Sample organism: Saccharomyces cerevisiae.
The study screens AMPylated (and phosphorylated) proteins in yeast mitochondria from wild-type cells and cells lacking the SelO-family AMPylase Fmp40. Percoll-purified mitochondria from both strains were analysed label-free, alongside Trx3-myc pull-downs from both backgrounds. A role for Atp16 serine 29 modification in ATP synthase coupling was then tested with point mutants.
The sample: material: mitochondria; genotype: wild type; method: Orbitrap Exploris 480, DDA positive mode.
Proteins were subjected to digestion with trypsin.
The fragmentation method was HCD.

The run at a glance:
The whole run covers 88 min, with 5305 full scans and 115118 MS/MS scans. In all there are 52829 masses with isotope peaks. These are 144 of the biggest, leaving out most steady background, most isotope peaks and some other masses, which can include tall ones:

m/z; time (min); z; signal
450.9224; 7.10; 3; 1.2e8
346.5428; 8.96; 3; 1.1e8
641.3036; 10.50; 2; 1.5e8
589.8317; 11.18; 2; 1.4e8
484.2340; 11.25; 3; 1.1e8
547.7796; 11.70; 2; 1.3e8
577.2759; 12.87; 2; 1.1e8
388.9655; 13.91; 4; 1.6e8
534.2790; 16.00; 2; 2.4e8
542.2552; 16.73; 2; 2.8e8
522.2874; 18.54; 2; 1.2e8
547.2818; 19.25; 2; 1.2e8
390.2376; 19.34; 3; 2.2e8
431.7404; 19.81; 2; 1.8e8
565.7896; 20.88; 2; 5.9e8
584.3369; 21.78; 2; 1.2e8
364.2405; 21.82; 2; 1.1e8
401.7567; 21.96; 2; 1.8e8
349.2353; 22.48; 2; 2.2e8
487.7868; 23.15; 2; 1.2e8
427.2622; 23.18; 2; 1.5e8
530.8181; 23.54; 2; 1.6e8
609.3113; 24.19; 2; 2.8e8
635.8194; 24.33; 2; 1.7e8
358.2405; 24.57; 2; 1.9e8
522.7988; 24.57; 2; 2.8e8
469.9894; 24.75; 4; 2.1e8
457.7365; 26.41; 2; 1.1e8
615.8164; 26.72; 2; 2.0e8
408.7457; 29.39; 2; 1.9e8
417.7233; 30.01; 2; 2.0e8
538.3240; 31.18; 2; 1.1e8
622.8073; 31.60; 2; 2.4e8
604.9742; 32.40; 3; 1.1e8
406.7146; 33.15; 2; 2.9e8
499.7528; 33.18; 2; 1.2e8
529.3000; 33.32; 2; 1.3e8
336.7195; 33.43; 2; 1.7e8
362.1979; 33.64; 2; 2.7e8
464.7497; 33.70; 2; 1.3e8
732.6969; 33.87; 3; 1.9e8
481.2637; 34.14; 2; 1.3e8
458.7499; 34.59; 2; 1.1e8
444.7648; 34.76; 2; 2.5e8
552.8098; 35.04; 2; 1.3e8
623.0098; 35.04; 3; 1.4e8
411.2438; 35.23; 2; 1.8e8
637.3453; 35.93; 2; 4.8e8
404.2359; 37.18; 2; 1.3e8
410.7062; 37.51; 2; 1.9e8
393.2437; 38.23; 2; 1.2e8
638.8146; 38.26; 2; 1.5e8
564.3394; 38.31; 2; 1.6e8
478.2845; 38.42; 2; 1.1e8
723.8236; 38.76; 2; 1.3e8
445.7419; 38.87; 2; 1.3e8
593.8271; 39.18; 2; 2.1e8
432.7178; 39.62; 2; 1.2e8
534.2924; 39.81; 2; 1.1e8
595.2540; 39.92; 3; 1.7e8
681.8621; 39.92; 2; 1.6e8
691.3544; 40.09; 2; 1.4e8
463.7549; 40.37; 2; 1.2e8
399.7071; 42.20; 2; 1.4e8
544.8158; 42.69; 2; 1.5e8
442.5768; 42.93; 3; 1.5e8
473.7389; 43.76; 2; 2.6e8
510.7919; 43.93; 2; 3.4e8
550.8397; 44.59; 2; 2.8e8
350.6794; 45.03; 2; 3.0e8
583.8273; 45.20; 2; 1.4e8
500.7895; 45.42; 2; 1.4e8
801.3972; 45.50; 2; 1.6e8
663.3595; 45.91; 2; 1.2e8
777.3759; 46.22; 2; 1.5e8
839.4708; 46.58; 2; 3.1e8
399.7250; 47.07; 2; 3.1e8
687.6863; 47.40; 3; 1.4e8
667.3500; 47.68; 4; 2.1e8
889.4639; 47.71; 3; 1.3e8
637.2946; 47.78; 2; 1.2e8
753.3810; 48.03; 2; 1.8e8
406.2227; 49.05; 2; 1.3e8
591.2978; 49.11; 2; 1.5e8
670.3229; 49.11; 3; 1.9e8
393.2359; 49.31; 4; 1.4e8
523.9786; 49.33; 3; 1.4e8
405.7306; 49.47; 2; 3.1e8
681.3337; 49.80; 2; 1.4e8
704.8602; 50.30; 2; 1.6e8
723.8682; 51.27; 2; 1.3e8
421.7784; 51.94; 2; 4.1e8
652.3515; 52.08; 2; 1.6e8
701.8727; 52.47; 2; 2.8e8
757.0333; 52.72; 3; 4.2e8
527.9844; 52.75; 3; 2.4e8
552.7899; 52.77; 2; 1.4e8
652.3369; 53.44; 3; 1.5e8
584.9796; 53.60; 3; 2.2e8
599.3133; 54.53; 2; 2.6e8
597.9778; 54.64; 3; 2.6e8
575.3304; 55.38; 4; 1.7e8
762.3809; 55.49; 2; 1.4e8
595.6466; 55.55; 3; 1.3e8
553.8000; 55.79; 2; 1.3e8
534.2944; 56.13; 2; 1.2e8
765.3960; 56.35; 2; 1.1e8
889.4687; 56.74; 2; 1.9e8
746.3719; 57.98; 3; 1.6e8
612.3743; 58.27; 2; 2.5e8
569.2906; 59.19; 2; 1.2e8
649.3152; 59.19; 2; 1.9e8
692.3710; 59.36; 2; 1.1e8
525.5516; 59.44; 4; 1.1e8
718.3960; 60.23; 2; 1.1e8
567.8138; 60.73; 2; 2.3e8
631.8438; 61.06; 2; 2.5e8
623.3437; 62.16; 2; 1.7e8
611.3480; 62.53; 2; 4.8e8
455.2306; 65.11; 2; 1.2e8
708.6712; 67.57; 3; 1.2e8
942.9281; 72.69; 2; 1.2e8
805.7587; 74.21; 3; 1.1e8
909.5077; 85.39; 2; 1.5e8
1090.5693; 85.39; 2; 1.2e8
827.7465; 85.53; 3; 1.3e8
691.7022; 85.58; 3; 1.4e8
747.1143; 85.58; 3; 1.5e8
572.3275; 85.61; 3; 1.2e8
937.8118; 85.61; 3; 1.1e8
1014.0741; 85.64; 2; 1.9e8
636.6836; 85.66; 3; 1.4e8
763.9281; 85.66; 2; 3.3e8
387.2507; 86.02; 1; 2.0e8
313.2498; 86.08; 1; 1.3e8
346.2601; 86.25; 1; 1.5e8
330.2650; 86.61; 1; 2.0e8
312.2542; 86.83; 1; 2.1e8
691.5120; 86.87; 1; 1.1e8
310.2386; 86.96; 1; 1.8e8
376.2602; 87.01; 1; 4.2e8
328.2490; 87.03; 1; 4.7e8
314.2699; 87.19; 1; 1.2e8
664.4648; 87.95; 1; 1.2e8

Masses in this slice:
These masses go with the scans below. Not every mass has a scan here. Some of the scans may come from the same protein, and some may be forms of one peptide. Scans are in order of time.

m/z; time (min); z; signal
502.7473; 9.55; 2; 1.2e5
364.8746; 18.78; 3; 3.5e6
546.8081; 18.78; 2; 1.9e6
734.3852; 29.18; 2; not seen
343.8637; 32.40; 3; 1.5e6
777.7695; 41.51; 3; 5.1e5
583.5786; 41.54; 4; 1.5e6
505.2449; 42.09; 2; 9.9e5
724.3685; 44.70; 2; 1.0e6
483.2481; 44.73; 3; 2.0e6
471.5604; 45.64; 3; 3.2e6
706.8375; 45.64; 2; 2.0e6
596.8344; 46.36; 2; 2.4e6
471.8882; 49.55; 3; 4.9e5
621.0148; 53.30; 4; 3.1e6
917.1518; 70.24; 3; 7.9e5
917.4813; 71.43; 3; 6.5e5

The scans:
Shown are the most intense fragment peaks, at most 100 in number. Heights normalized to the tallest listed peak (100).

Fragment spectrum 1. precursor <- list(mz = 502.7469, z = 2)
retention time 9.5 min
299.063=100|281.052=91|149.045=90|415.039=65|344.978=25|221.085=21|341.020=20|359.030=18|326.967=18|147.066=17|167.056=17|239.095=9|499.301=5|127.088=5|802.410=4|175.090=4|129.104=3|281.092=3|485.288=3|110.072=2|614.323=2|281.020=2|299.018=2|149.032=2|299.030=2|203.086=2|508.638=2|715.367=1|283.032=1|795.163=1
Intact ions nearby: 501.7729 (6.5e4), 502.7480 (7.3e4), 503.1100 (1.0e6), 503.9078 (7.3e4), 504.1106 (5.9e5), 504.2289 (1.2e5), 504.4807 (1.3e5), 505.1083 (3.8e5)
Likeliest peptide: AMSTDGPVAR
How sure: 0.90
Source protein: BolA-like protein 1 (BOL1, Q3E793)
Assignments:
175.090  a(2)
203.086  b(2)
499.301  y(5)
614.323  y(6)
715.367  y(7)
802.410  y(8)

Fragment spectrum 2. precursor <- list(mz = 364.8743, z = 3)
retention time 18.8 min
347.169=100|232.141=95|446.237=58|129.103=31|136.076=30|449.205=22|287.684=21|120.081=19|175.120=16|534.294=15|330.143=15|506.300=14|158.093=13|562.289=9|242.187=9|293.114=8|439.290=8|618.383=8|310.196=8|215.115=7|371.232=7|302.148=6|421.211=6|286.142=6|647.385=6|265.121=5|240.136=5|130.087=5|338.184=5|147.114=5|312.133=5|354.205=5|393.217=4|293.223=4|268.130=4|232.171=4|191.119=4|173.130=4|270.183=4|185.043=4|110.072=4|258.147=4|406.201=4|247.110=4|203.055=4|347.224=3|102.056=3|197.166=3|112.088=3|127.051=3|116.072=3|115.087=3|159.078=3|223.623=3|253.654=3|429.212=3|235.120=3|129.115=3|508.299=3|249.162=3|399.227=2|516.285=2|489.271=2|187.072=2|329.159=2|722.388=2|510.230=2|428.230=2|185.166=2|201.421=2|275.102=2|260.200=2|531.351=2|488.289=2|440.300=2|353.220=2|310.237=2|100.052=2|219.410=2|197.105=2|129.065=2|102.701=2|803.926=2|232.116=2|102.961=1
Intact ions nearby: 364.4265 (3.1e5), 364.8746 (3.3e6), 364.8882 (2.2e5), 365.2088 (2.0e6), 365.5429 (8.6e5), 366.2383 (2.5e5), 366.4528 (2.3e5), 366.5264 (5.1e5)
Likeliest peptide: IKEYIVN(deam)GR
How sure: 0.98
Source protein: Large ribosomal subunit protein mL41 (MRPL27, P36526)
Assignments:
102.056  immonium E
112.088  immonium R-NH3
129.115  immonium R
136.076  immonium Y
158.093  y(1)-NH3
175.120  y(1)
215.115  y(2)-NH3
223.623  y(4)(2+)
232.141  y(2)
240.136  internal KE-H2O
242.187  b(2)
258.147  internal KE
265.121  internal EY-CO
275.102  internal EY-H2O
293.114  internal EY
329.159  y(3)-H2O
330.143  y(3)-NH3
347.169  y(3)
353.220  b(3)-H2O
354.205  b(3)-NH3
371.232  b(3)
406.201  internal EYI
421.211  internal KEY
428.230  y(4)-H2O
429.212  y(4)-NH3
446.237  y(4)
506.300  a(4)
516.285  b(4)-H2O
534.294  b(4)
647.385  b(5)
722.388  y(6)

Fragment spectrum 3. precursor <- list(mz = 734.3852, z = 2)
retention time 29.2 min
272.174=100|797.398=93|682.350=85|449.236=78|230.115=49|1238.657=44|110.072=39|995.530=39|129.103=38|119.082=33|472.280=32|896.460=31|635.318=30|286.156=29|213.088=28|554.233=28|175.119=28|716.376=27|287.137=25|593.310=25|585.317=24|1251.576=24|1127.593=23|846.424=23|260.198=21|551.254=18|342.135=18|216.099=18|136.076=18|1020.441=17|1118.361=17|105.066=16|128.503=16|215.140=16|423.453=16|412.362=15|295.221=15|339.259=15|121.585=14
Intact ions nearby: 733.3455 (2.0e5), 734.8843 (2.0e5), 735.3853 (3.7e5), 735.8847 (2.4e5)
Likeliest peptide: TQGSVVVPDGFHPK
How sure: 0.90
Source protein: Oxalate--CoA ligase (PCS60, P38137)
Assignments:
110.072  immonium H
129.103  y(1)-H2O
213.088  b(2)-NH3
230.115  b(2)
287.137  b(3)
585.317  y(5)
797.398  y(7)
896.460  y(8)
995.530  y(9)
1238.657  y(12)

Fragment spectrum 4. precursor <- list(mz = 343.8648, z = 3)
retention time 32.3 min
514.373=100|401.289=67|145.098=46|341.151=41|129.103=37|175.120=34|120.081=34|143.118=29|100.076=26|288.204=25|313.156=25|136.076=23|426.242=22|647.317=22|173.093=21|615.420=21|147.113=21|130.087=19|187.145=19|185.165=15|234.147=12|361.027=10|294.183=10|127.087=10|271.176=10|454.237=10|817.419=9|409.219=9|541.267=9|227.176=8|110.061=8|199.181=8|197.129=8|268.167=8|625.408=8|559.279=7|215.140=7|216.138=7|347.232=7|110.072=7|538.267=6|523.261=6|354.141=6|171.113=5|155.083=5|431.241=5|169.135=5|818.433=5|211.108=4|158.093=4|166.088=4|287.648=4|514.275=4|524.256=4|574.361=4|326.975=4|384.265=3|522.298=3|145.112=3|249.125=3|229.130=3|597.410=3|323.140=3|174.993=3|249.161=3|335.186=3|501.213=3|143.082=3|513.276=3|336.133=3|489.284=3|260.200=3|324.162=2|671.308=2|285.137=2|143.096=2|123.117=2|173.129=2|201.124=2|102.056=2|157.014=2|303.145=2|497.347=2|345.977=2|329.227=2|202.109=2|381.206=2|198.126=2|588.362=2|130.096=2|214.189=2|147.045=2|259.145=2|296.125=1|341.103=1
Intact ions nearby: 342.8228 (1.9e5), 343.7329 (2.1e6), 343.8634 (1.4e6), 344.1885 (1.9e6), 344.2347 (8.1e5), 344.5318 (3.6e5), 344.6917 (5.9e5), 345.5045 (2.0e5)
Likeliest peptide: VLGLSEHFK
How sure: 0.95
Source protein: Aspartate aminotransferase, mitochondrial (AAT1, Q01802)
Assignments:
102.056  immonium E
110.072  immonium H
120.081  immonium F
129.103  y(1)-H2O
130.087  y(1)-NH3
147.113  y(1)
185.165  a(2)
294.183  y(2)
324.162  y(5)(2+)
409.219  y(7)(2+)
431.241  y(3)
647.317  y(5)
817.419  y(7)

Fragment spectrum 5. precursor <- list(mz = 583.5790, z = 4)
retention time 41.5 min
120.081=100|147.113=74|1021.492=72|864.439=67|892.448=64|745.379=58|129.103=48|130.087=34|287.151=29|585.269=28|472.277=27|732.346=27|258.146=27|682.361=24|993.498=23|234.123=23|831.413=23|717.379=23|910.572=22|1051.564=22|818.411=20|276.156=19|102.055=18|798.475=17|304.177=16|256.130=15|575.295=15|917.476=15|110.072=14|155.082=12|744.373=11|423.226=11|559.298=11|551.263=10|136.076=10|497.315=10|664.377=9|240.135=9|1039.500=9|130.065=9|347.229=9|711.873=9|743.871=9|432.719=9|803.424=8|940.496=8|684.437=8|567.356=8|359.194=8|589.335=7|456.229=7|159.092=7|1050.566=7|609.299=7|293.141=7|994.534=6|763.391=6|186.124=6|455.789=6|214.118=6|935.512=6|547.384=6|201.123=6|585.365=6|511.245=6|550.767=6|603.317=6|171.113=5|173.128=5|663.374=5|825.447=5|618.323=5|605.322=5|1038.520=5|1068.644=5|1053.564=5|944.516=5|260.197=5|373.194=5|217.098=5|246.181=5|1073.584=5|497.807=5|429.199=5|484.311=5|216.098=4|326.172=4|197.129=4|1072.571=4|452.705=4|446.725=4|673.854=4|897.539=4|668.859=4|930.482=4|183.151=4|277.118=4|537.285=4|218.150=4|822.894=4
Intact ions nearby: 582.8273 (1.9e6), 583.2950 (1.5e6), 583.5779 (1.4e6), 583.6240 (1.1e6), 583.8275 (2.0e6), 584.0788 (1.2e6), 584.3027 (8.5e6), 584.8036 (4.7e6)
Likeliest peptide: KEIITVNVAPGHHFNDVITVK
How sure: 0.99
Source protein: DnaJ protein homolog XDJ1 (XDJ1, P39102)
Assignments:
102.055  immonium E
110.072  immonium H
120.081  immonium F
129.103  y(1)-H2O
130.087  y(1)-NH3
147.113  y(1)
240.135  b(2)-H2O
246.181  y(2)
258.146  b(2)
347.229  y(3)
429.199  internal PGHH
484.311  b(4)
567.356  b(5)-H2O
585.365  b(5)
605.322  y(10)(2+)
673.854  y(12)-NH3(2+)
682.361  y(12)(2+)
684.437  b(6)
798.475  b(7)
897.539  b(8)
935.512  y(8)
1072.571  y(9)
1073.584  y(9) 13C
Probably co-isolated: RANNEFVVTNMPLDK, charge 3, m/z 583.30; its peaks: b(4) 456.229, y(4) 472.277, y(5) 603.317, b(6) 732.346, y(7) 818.411, b(7) 831.413, y(8) 917.476, b(8) 930.482

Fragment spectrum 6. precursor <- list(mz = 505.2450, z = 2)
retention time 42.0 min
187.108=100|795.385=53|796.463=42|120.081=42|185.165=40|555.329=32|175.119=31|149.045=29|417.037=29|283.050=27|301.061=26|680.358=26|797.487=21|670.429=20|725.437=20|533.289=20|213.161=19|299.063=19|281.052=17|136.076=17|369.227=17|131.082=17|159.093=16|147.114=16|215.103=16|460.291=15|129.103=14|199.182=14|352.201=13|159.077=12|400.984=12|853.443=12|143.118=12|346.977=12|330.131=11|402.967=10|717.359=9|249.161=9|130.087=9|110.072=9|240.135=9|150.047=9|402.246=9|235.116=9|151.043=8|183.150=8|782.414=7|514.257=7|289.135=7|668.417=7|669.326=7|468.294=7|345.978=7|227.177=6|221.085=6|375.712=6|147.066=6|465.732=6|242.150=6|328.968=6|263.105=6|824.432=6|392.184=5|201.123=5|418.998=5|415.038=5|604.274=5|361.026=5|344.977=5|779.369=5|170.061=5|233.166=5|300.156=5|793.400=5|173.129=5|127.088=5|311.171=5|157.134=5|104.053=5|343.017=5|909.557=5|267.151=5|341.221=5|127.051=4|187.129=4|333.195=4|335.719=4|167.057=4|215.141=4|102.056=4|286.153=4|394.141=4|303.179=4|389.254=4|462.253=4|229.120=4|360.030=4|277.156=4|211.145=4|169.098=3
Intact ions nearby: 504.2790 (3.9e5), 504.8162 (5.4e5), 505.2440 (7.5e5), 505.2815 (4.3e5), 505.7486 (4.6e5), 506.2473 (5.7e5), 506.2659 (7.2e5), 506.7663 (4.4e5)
Likeliest peptide: DVDFMVQR
How sure: 0.99
Source protein: Aspartate aminotransferase, mitochondrial (AAT1, Q01802)
Assignments:
104.053  immonium M
120.081  immonium F
175.119  y(1)
187.108  a(2)
215.103  b(2)
267.151  y(4)(2+)
286.153  y(2)-NH3
303.179  y(2)
330.131  b(3)
402.246  y(3)
533.289  y(4)
680.358  y(5)
795.385  y(6)
Probably co-isolated: VLAGISVPPR, charge 2, m/z 504.82; its peaks: b(2) 213.161, b(4) 341.221, y(3) 369.227, y(4) 468.294, y(5) 555.329, y(6) 668.417, y(7) 725.437, y(9) 909.557

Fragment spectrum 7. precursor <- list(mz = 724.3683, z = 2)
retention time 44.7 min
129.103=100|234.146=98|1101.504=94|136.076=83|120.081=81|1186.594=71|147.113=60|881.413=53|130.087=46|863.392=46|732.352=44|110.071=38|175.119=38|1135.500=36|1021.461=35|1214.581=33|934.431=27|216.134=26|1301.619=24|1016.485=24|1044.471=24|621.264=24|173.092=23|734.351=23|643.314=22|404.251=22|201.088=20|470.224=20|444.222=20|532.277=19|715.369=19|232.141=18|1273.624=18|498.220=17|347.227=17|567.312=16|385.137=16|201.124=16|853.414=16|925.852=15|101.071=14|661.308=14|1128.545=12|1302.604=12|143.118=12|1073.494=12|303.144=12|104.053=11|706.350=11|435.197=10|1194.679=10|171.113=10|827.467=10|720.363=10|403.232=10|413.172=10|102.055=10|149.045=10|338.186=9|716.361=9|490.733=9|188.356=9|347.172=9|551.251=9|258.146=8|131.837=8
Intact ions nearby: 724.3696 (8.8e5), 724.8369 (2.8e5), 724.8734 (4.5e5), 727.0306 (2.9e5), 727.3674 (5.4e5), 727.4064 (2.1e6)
Likeliest peptide: YRDGELFYGLSK
How sure: 0.99
Source protein: Large ribosomal subunit protein mL41 (MRPL27, P36526)
Assignments:
102.055  immonium E
120.081  immonium F
129.103  y(1)-H2O
130.087  y(1)-NH3
136.076  immonium Y
143.118  internal GL-CO
147.113  y(1)
171.113  internal GL
201.124  internal LS
216.134  y(2)-H2O
234.146  y(2)
258.146  internal GLS
303.144  b(2)-NH3
347.227  y(3)
404.251  y(4)
435.197  b(3)
551.251  b(9)(2+)
567.312  y(5)
621.264  b(5)
706.350  a(6)
715.369  prec-H2O(2+)
734.351  b(6)
827.467  y(7)
863.392  b(7)-H2O
881.413  b(7)
1016.485  a(8)
1044.471  b(8)
1101.504  b(9)
1128.545  y(10)
1186.594  a(10)
1214.581  b(10)
1273.624  a(11)
1301.619  b(11)

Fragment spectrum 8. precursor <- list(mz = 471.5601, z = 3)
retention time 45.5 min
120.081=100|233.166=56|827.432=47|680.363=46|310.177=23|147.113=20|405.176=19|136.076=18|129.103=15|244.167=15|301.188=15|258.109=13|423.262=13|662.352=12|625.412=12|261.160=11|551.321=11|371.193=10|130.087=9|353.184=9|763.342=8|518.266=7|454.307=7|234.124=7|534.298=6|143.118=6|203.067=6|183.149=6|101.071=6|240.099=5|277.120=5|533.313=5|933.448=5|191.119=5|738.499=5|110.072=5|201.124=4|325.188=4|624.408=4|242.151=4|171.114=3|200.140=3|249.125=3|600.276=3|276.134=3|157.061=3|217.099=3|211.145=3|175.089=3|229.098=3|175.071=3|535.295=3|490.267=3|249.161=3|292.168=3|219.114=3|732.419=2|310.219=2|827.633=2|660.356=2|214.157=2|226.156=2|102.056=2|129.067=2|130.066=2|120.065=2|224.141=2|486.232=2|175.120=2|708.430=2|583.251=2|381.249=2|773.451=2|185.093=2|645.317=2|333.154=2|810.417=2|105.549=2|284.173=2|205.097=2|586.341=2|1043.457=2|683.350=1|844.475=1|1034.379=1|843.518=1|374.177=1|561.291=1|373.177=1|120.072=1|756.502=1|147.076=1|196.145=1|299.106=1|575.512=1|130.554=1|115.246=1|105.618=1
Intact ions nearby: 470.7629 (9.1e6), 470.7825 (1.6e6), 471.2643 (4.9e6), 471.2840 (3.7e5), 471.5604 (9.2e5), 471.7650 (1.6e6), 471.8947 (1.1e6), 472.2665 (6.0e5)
Likeliest peptide: NFAFGLYNDSHK
How sure: 0.99
Source protein: BolA-like protein 1 (BOL1, Q3E793)
Assignments:
110.072  immonium H
120.081  immonium F
129.103  y(1)-H2O
130.087  y(1)-NH3
136.076  immonium Y
147.113  y(1)
234.124  a(2)
276.134  internal AFG
284.173  y(2)
333.154  b(3)
486.232  y(4)
583.251  y(5)-NH3
600.276  y(5)
763.342  y(6)
933.448  y(8)

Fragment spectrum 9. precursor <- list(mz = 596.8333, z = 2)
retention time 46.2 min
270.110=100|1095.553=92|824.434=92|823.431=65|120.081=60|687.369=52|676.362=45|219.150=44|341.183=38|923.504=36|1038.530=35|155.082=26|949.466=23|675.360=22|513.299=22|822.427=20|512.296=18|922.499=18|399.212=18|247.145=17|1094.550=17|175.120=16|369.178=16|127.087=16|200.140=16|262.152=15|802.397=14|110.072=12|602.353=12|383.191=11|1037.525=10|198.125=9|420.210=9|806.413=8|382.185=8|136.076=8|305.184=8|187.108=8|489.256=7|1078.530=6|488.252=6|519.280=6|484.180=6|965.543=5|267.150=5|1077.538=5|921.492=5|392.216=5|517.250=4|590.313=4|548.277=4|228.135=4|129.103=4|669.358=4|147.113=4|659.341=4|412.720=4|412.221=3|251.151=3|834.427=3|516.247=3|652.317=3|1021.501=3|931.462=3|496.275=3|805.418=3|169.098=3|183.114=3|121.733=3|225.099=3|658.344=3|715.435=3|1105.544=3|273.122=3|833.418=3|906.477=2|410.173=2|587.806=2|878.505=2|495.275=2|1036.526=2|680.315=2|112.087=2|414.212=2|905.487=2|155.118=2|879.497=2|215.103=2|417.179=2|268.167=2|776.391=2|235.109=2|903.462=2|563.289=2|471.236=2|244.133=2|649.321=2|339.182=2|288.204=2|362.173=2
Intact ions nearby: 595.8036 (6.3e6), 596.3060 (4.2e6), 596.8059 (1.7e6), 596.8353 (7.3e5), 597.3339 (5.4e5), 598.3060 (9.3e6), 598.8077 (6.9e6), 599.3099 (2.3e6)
Likeliest peptide: NLSYLPITGSK
How sure: 0.90
Source protein: Aspartate aminotransferase, mitochondrial (AAT1, Q01802)
Assignments:
129.103  y(1)-H2O
136.076  immonium Y
147.113  y(1)
200.140  a(2)
228.135  b(2)
392.216  y(4)
602.353  y(6)
715.435  y(7)
878.505  y(8)
965.543  y(9)

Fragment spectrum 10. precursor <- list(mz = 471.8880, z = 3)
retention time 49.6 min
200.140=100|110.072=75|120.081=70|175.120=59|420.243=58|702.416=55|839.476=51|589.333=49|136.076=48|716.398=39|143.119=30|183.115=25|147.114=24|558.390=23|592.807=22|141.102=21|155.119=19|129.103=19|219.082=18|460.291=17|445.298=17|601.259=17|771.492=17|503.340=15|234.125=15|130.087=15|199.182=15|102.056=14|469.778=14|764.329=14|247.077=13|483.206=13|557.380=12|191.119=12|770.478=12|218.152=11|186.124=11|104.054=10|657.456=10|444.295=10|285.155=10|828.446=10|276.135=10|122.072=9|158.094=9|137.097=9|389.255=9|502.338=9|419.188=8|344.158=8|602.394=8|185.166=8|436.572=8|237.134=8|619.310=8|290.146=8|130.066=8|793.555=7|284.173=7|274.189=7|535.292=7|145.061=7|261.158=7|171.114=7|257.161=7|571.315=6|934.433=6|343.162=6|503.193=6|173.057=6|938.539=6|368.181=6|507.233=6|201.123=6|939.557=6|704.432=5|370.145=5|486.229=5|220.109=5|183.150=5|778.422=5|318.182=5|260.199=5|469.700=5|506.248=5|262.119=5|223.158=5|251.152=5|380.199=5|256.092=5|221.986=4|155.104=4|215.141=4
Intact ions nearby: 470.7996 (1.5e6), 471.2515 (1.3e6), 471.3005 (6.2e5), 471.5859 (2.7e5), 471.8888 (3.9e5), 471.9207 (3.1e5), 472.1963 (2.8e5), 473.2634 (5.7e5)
Relative to scan 8, the neutral mass is about 0.98 Da heavier. The peaks in common include scan 8's y(1), y(2) and y(4). Shifted by that mass: that scan's y(5) to 601.259, y(6) to 764.329, y(8) to 934.433.
Likeliest peptide: NFAFGLYN(deam)DSHK
How sure: 0.90
Source protein: BolA-like protein 1 (BOL1, Q3E793)
Assignments:
110.072  immonium H
120.081  immonium F
129.103  y(1)-H2O
130.087  y(1)-NH3
136.076  immonium Y
147.114  y(1)
234.125  a(2)
262.119  b(2)
276.135  internal AFG
284.173  y(2)
318.182  internal FGL
486.229  y(4)
601.259  y(5)
764.329  y(6)
934.433  y(8)

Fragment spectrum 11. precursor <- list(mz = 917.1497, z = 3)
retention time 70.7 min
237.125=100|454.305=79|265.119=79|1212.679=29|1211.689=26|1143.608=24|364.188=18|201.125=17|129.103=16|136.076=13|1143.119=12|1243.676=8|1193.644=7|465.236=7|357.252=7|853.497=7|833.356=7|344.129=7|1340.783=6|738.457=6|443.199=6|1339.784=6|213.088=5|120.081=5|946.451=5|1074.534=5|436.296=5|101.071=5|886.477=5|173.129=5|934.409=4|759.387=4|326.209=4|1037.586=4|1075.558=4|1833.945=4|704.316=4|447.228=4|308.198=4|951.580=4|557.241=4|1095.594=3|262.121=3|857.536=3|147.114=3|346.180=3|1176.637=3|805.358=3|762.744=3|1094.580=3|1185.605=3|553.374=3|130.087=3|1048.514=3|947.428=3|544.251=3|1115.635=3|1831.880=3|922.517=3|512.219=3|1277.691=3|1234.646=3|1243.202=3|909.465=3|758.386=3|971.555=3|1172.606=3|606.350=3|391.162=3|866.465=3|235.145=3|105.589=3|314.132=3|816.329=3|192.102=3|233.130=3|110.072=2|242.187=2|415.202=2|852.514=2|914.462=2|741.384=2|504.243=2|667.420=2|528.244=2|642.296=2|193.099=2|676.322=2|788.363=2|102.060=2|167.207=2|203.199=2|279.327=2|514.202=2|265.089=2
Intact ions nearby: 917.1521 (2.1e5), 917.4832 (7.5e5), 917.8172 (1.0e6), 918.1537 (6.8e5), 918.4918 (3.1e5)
Likeliest peptide: TYVTPDMVNFELKPYVNANVPPLK
How sure: 0.99
Source protein: Large ribosomal subunit protein mL41 (MRPL27, P36526)
Assignments:
120.081  immonium F
129.103  y(1)-H2O
130.087  y(1)-NH3
136.076  immonium Y
147.114  y(1)
173.129  internal VT-CO
201.125  internal VT
213.088  internal PD
237.125  a(2)
242.187  y(2)-H2O
262.121  internal NF
265.119  b(2)
308.198  internal PPL
344.129  internal PDM
346.180  b(3)-H2O
357.252  y(3)
364.188  b(3)
391.162  internal NFE
436.296  y(4)-H2O
443.199  internal PDMV
447.228  b(4)-H2O
454.305  y(4)
465.236  b(4)
553.374  y(5)
557.241  internal PDMVN
606.350  y(11)(2+)
667.420  y(6)
704.316  internal PDMVNF
738.457  y(7)
852.514  y(8)
951.580  y(9)
971.555  y(17)(2+)
1094.580  y(19)(2+)
1143.119  y(20)(2+)
1193.644  y(21)(2+)
1211.689  y(11)
1234.646  y(22)-NH3(2+)
1339.784  y(12)
1340.783  y(12) 13C

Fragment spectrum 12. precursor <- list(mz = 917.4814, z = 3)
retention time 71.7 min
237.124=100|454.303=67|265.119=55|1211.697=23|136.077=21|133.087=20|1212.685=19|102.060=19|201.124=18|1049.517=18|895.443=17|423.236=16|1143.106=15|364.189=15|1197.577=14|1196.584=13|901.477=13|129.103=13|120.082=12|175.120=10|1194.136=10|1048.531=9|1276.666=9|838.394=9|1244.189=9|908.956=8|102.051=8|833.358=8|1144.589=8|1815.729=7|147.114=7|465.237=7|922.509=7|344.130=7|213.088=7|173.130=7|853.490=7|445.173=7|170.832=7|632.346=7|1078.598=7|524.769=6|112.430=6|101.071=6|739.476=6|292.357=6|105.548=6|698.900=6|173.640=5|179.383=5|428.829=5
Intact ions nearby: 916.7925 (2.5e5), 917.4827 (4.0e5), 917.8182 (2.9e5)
Likeliest peptide: TYVTPDMVNFELKPYVN(deam)ANVPPLK
How sure: 0.50
Lower-ranked matches: TYVTPDMVNFELKPYVNAN(deam)VPPLK, 0.35; other, 0.15
Source protein: Large ribosomal subunit protein mL41 (MRPL27, P36526)
Assignments (top candidate):
120.082  immonium F
129.103  y(1)-H2O
136.077  immonium Y
147.114  y(1)
173.130  internal VT-CO
201.124  internal VT
213.088  internal PD
237.124  a(2)
265.119  b(2)
344.130  internal PDM
364.189  b(3)
454.303  y(4)
465.237  b(4)
853.490  y(8)
922.509  y(16)(2+)
1194.136  y(21)(2+)
1197.577  b(21)(2+)
1212.685  y(11)

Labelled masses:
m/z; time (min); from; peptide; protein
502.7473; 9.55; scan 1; AMSTDGPVAR; BOL1
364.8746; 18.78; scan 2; IKEYIVN(deam)GR; MRPL27
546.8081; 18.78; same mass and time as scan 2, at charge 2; IKEYIVN(deam)GR; MRPL27
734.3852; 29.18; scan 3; TQGSVVVPDGFHPK; PCS60
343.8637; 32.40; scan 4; VLGLSEHFK; AAT1
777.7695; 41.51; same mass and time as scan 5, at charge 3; KEIITVNVAPGHHFNDVITVK; XDJ1
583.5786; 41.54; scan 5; KEIITVNVAPGHHFNDVITVK; XDJ1
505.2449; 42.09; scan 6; DVDFMVQR; AAT1
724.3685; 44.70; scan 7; YRDGELFYGLSK; MRPL27
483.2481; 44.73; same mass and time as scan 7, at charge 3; YRDGELFYGLSK; MRPL27
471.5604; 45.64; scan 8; NFAFGLYNDSHK; BOL1
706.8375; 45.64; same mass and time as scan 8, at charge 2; NFAFGLYNDSHK; BOL1
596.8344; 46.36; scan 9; NLSYLPITGSK; AAT1
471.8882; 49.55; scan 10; NFAFGLYN(deam)DSHK; BOL1
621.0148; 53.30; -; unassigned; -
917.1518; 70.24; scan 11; TYVTPDMVNFELKPYVNANVPPLK; MRPL27
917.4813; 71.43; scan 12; TYVTPDMVNFELKPYVN(deam)ANVPPLK (site uncertain); MRPL27

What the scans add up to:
- Scans 1, 8 and 10: 2 peptides of BolA-like protein 1 (BOL1, Q3E793). These scans cover residues 5-14 and 29-40 of its 110 residues.
- Scans 2, 7, 11 and 12: 3 peptides of Large ribosomal subunit protein mL41 (MRPL27, P36526). These scans cover residues 24-35, 79-102 and 122-130 of its 146 residues.
- Scans 4, 6 and 9: 3 peptides of Aspartate aminotransferase, mitochondrial (AAT1, Q01802). These scans cover residues 31-39, 83-93 and 363-370 of its 451 residues.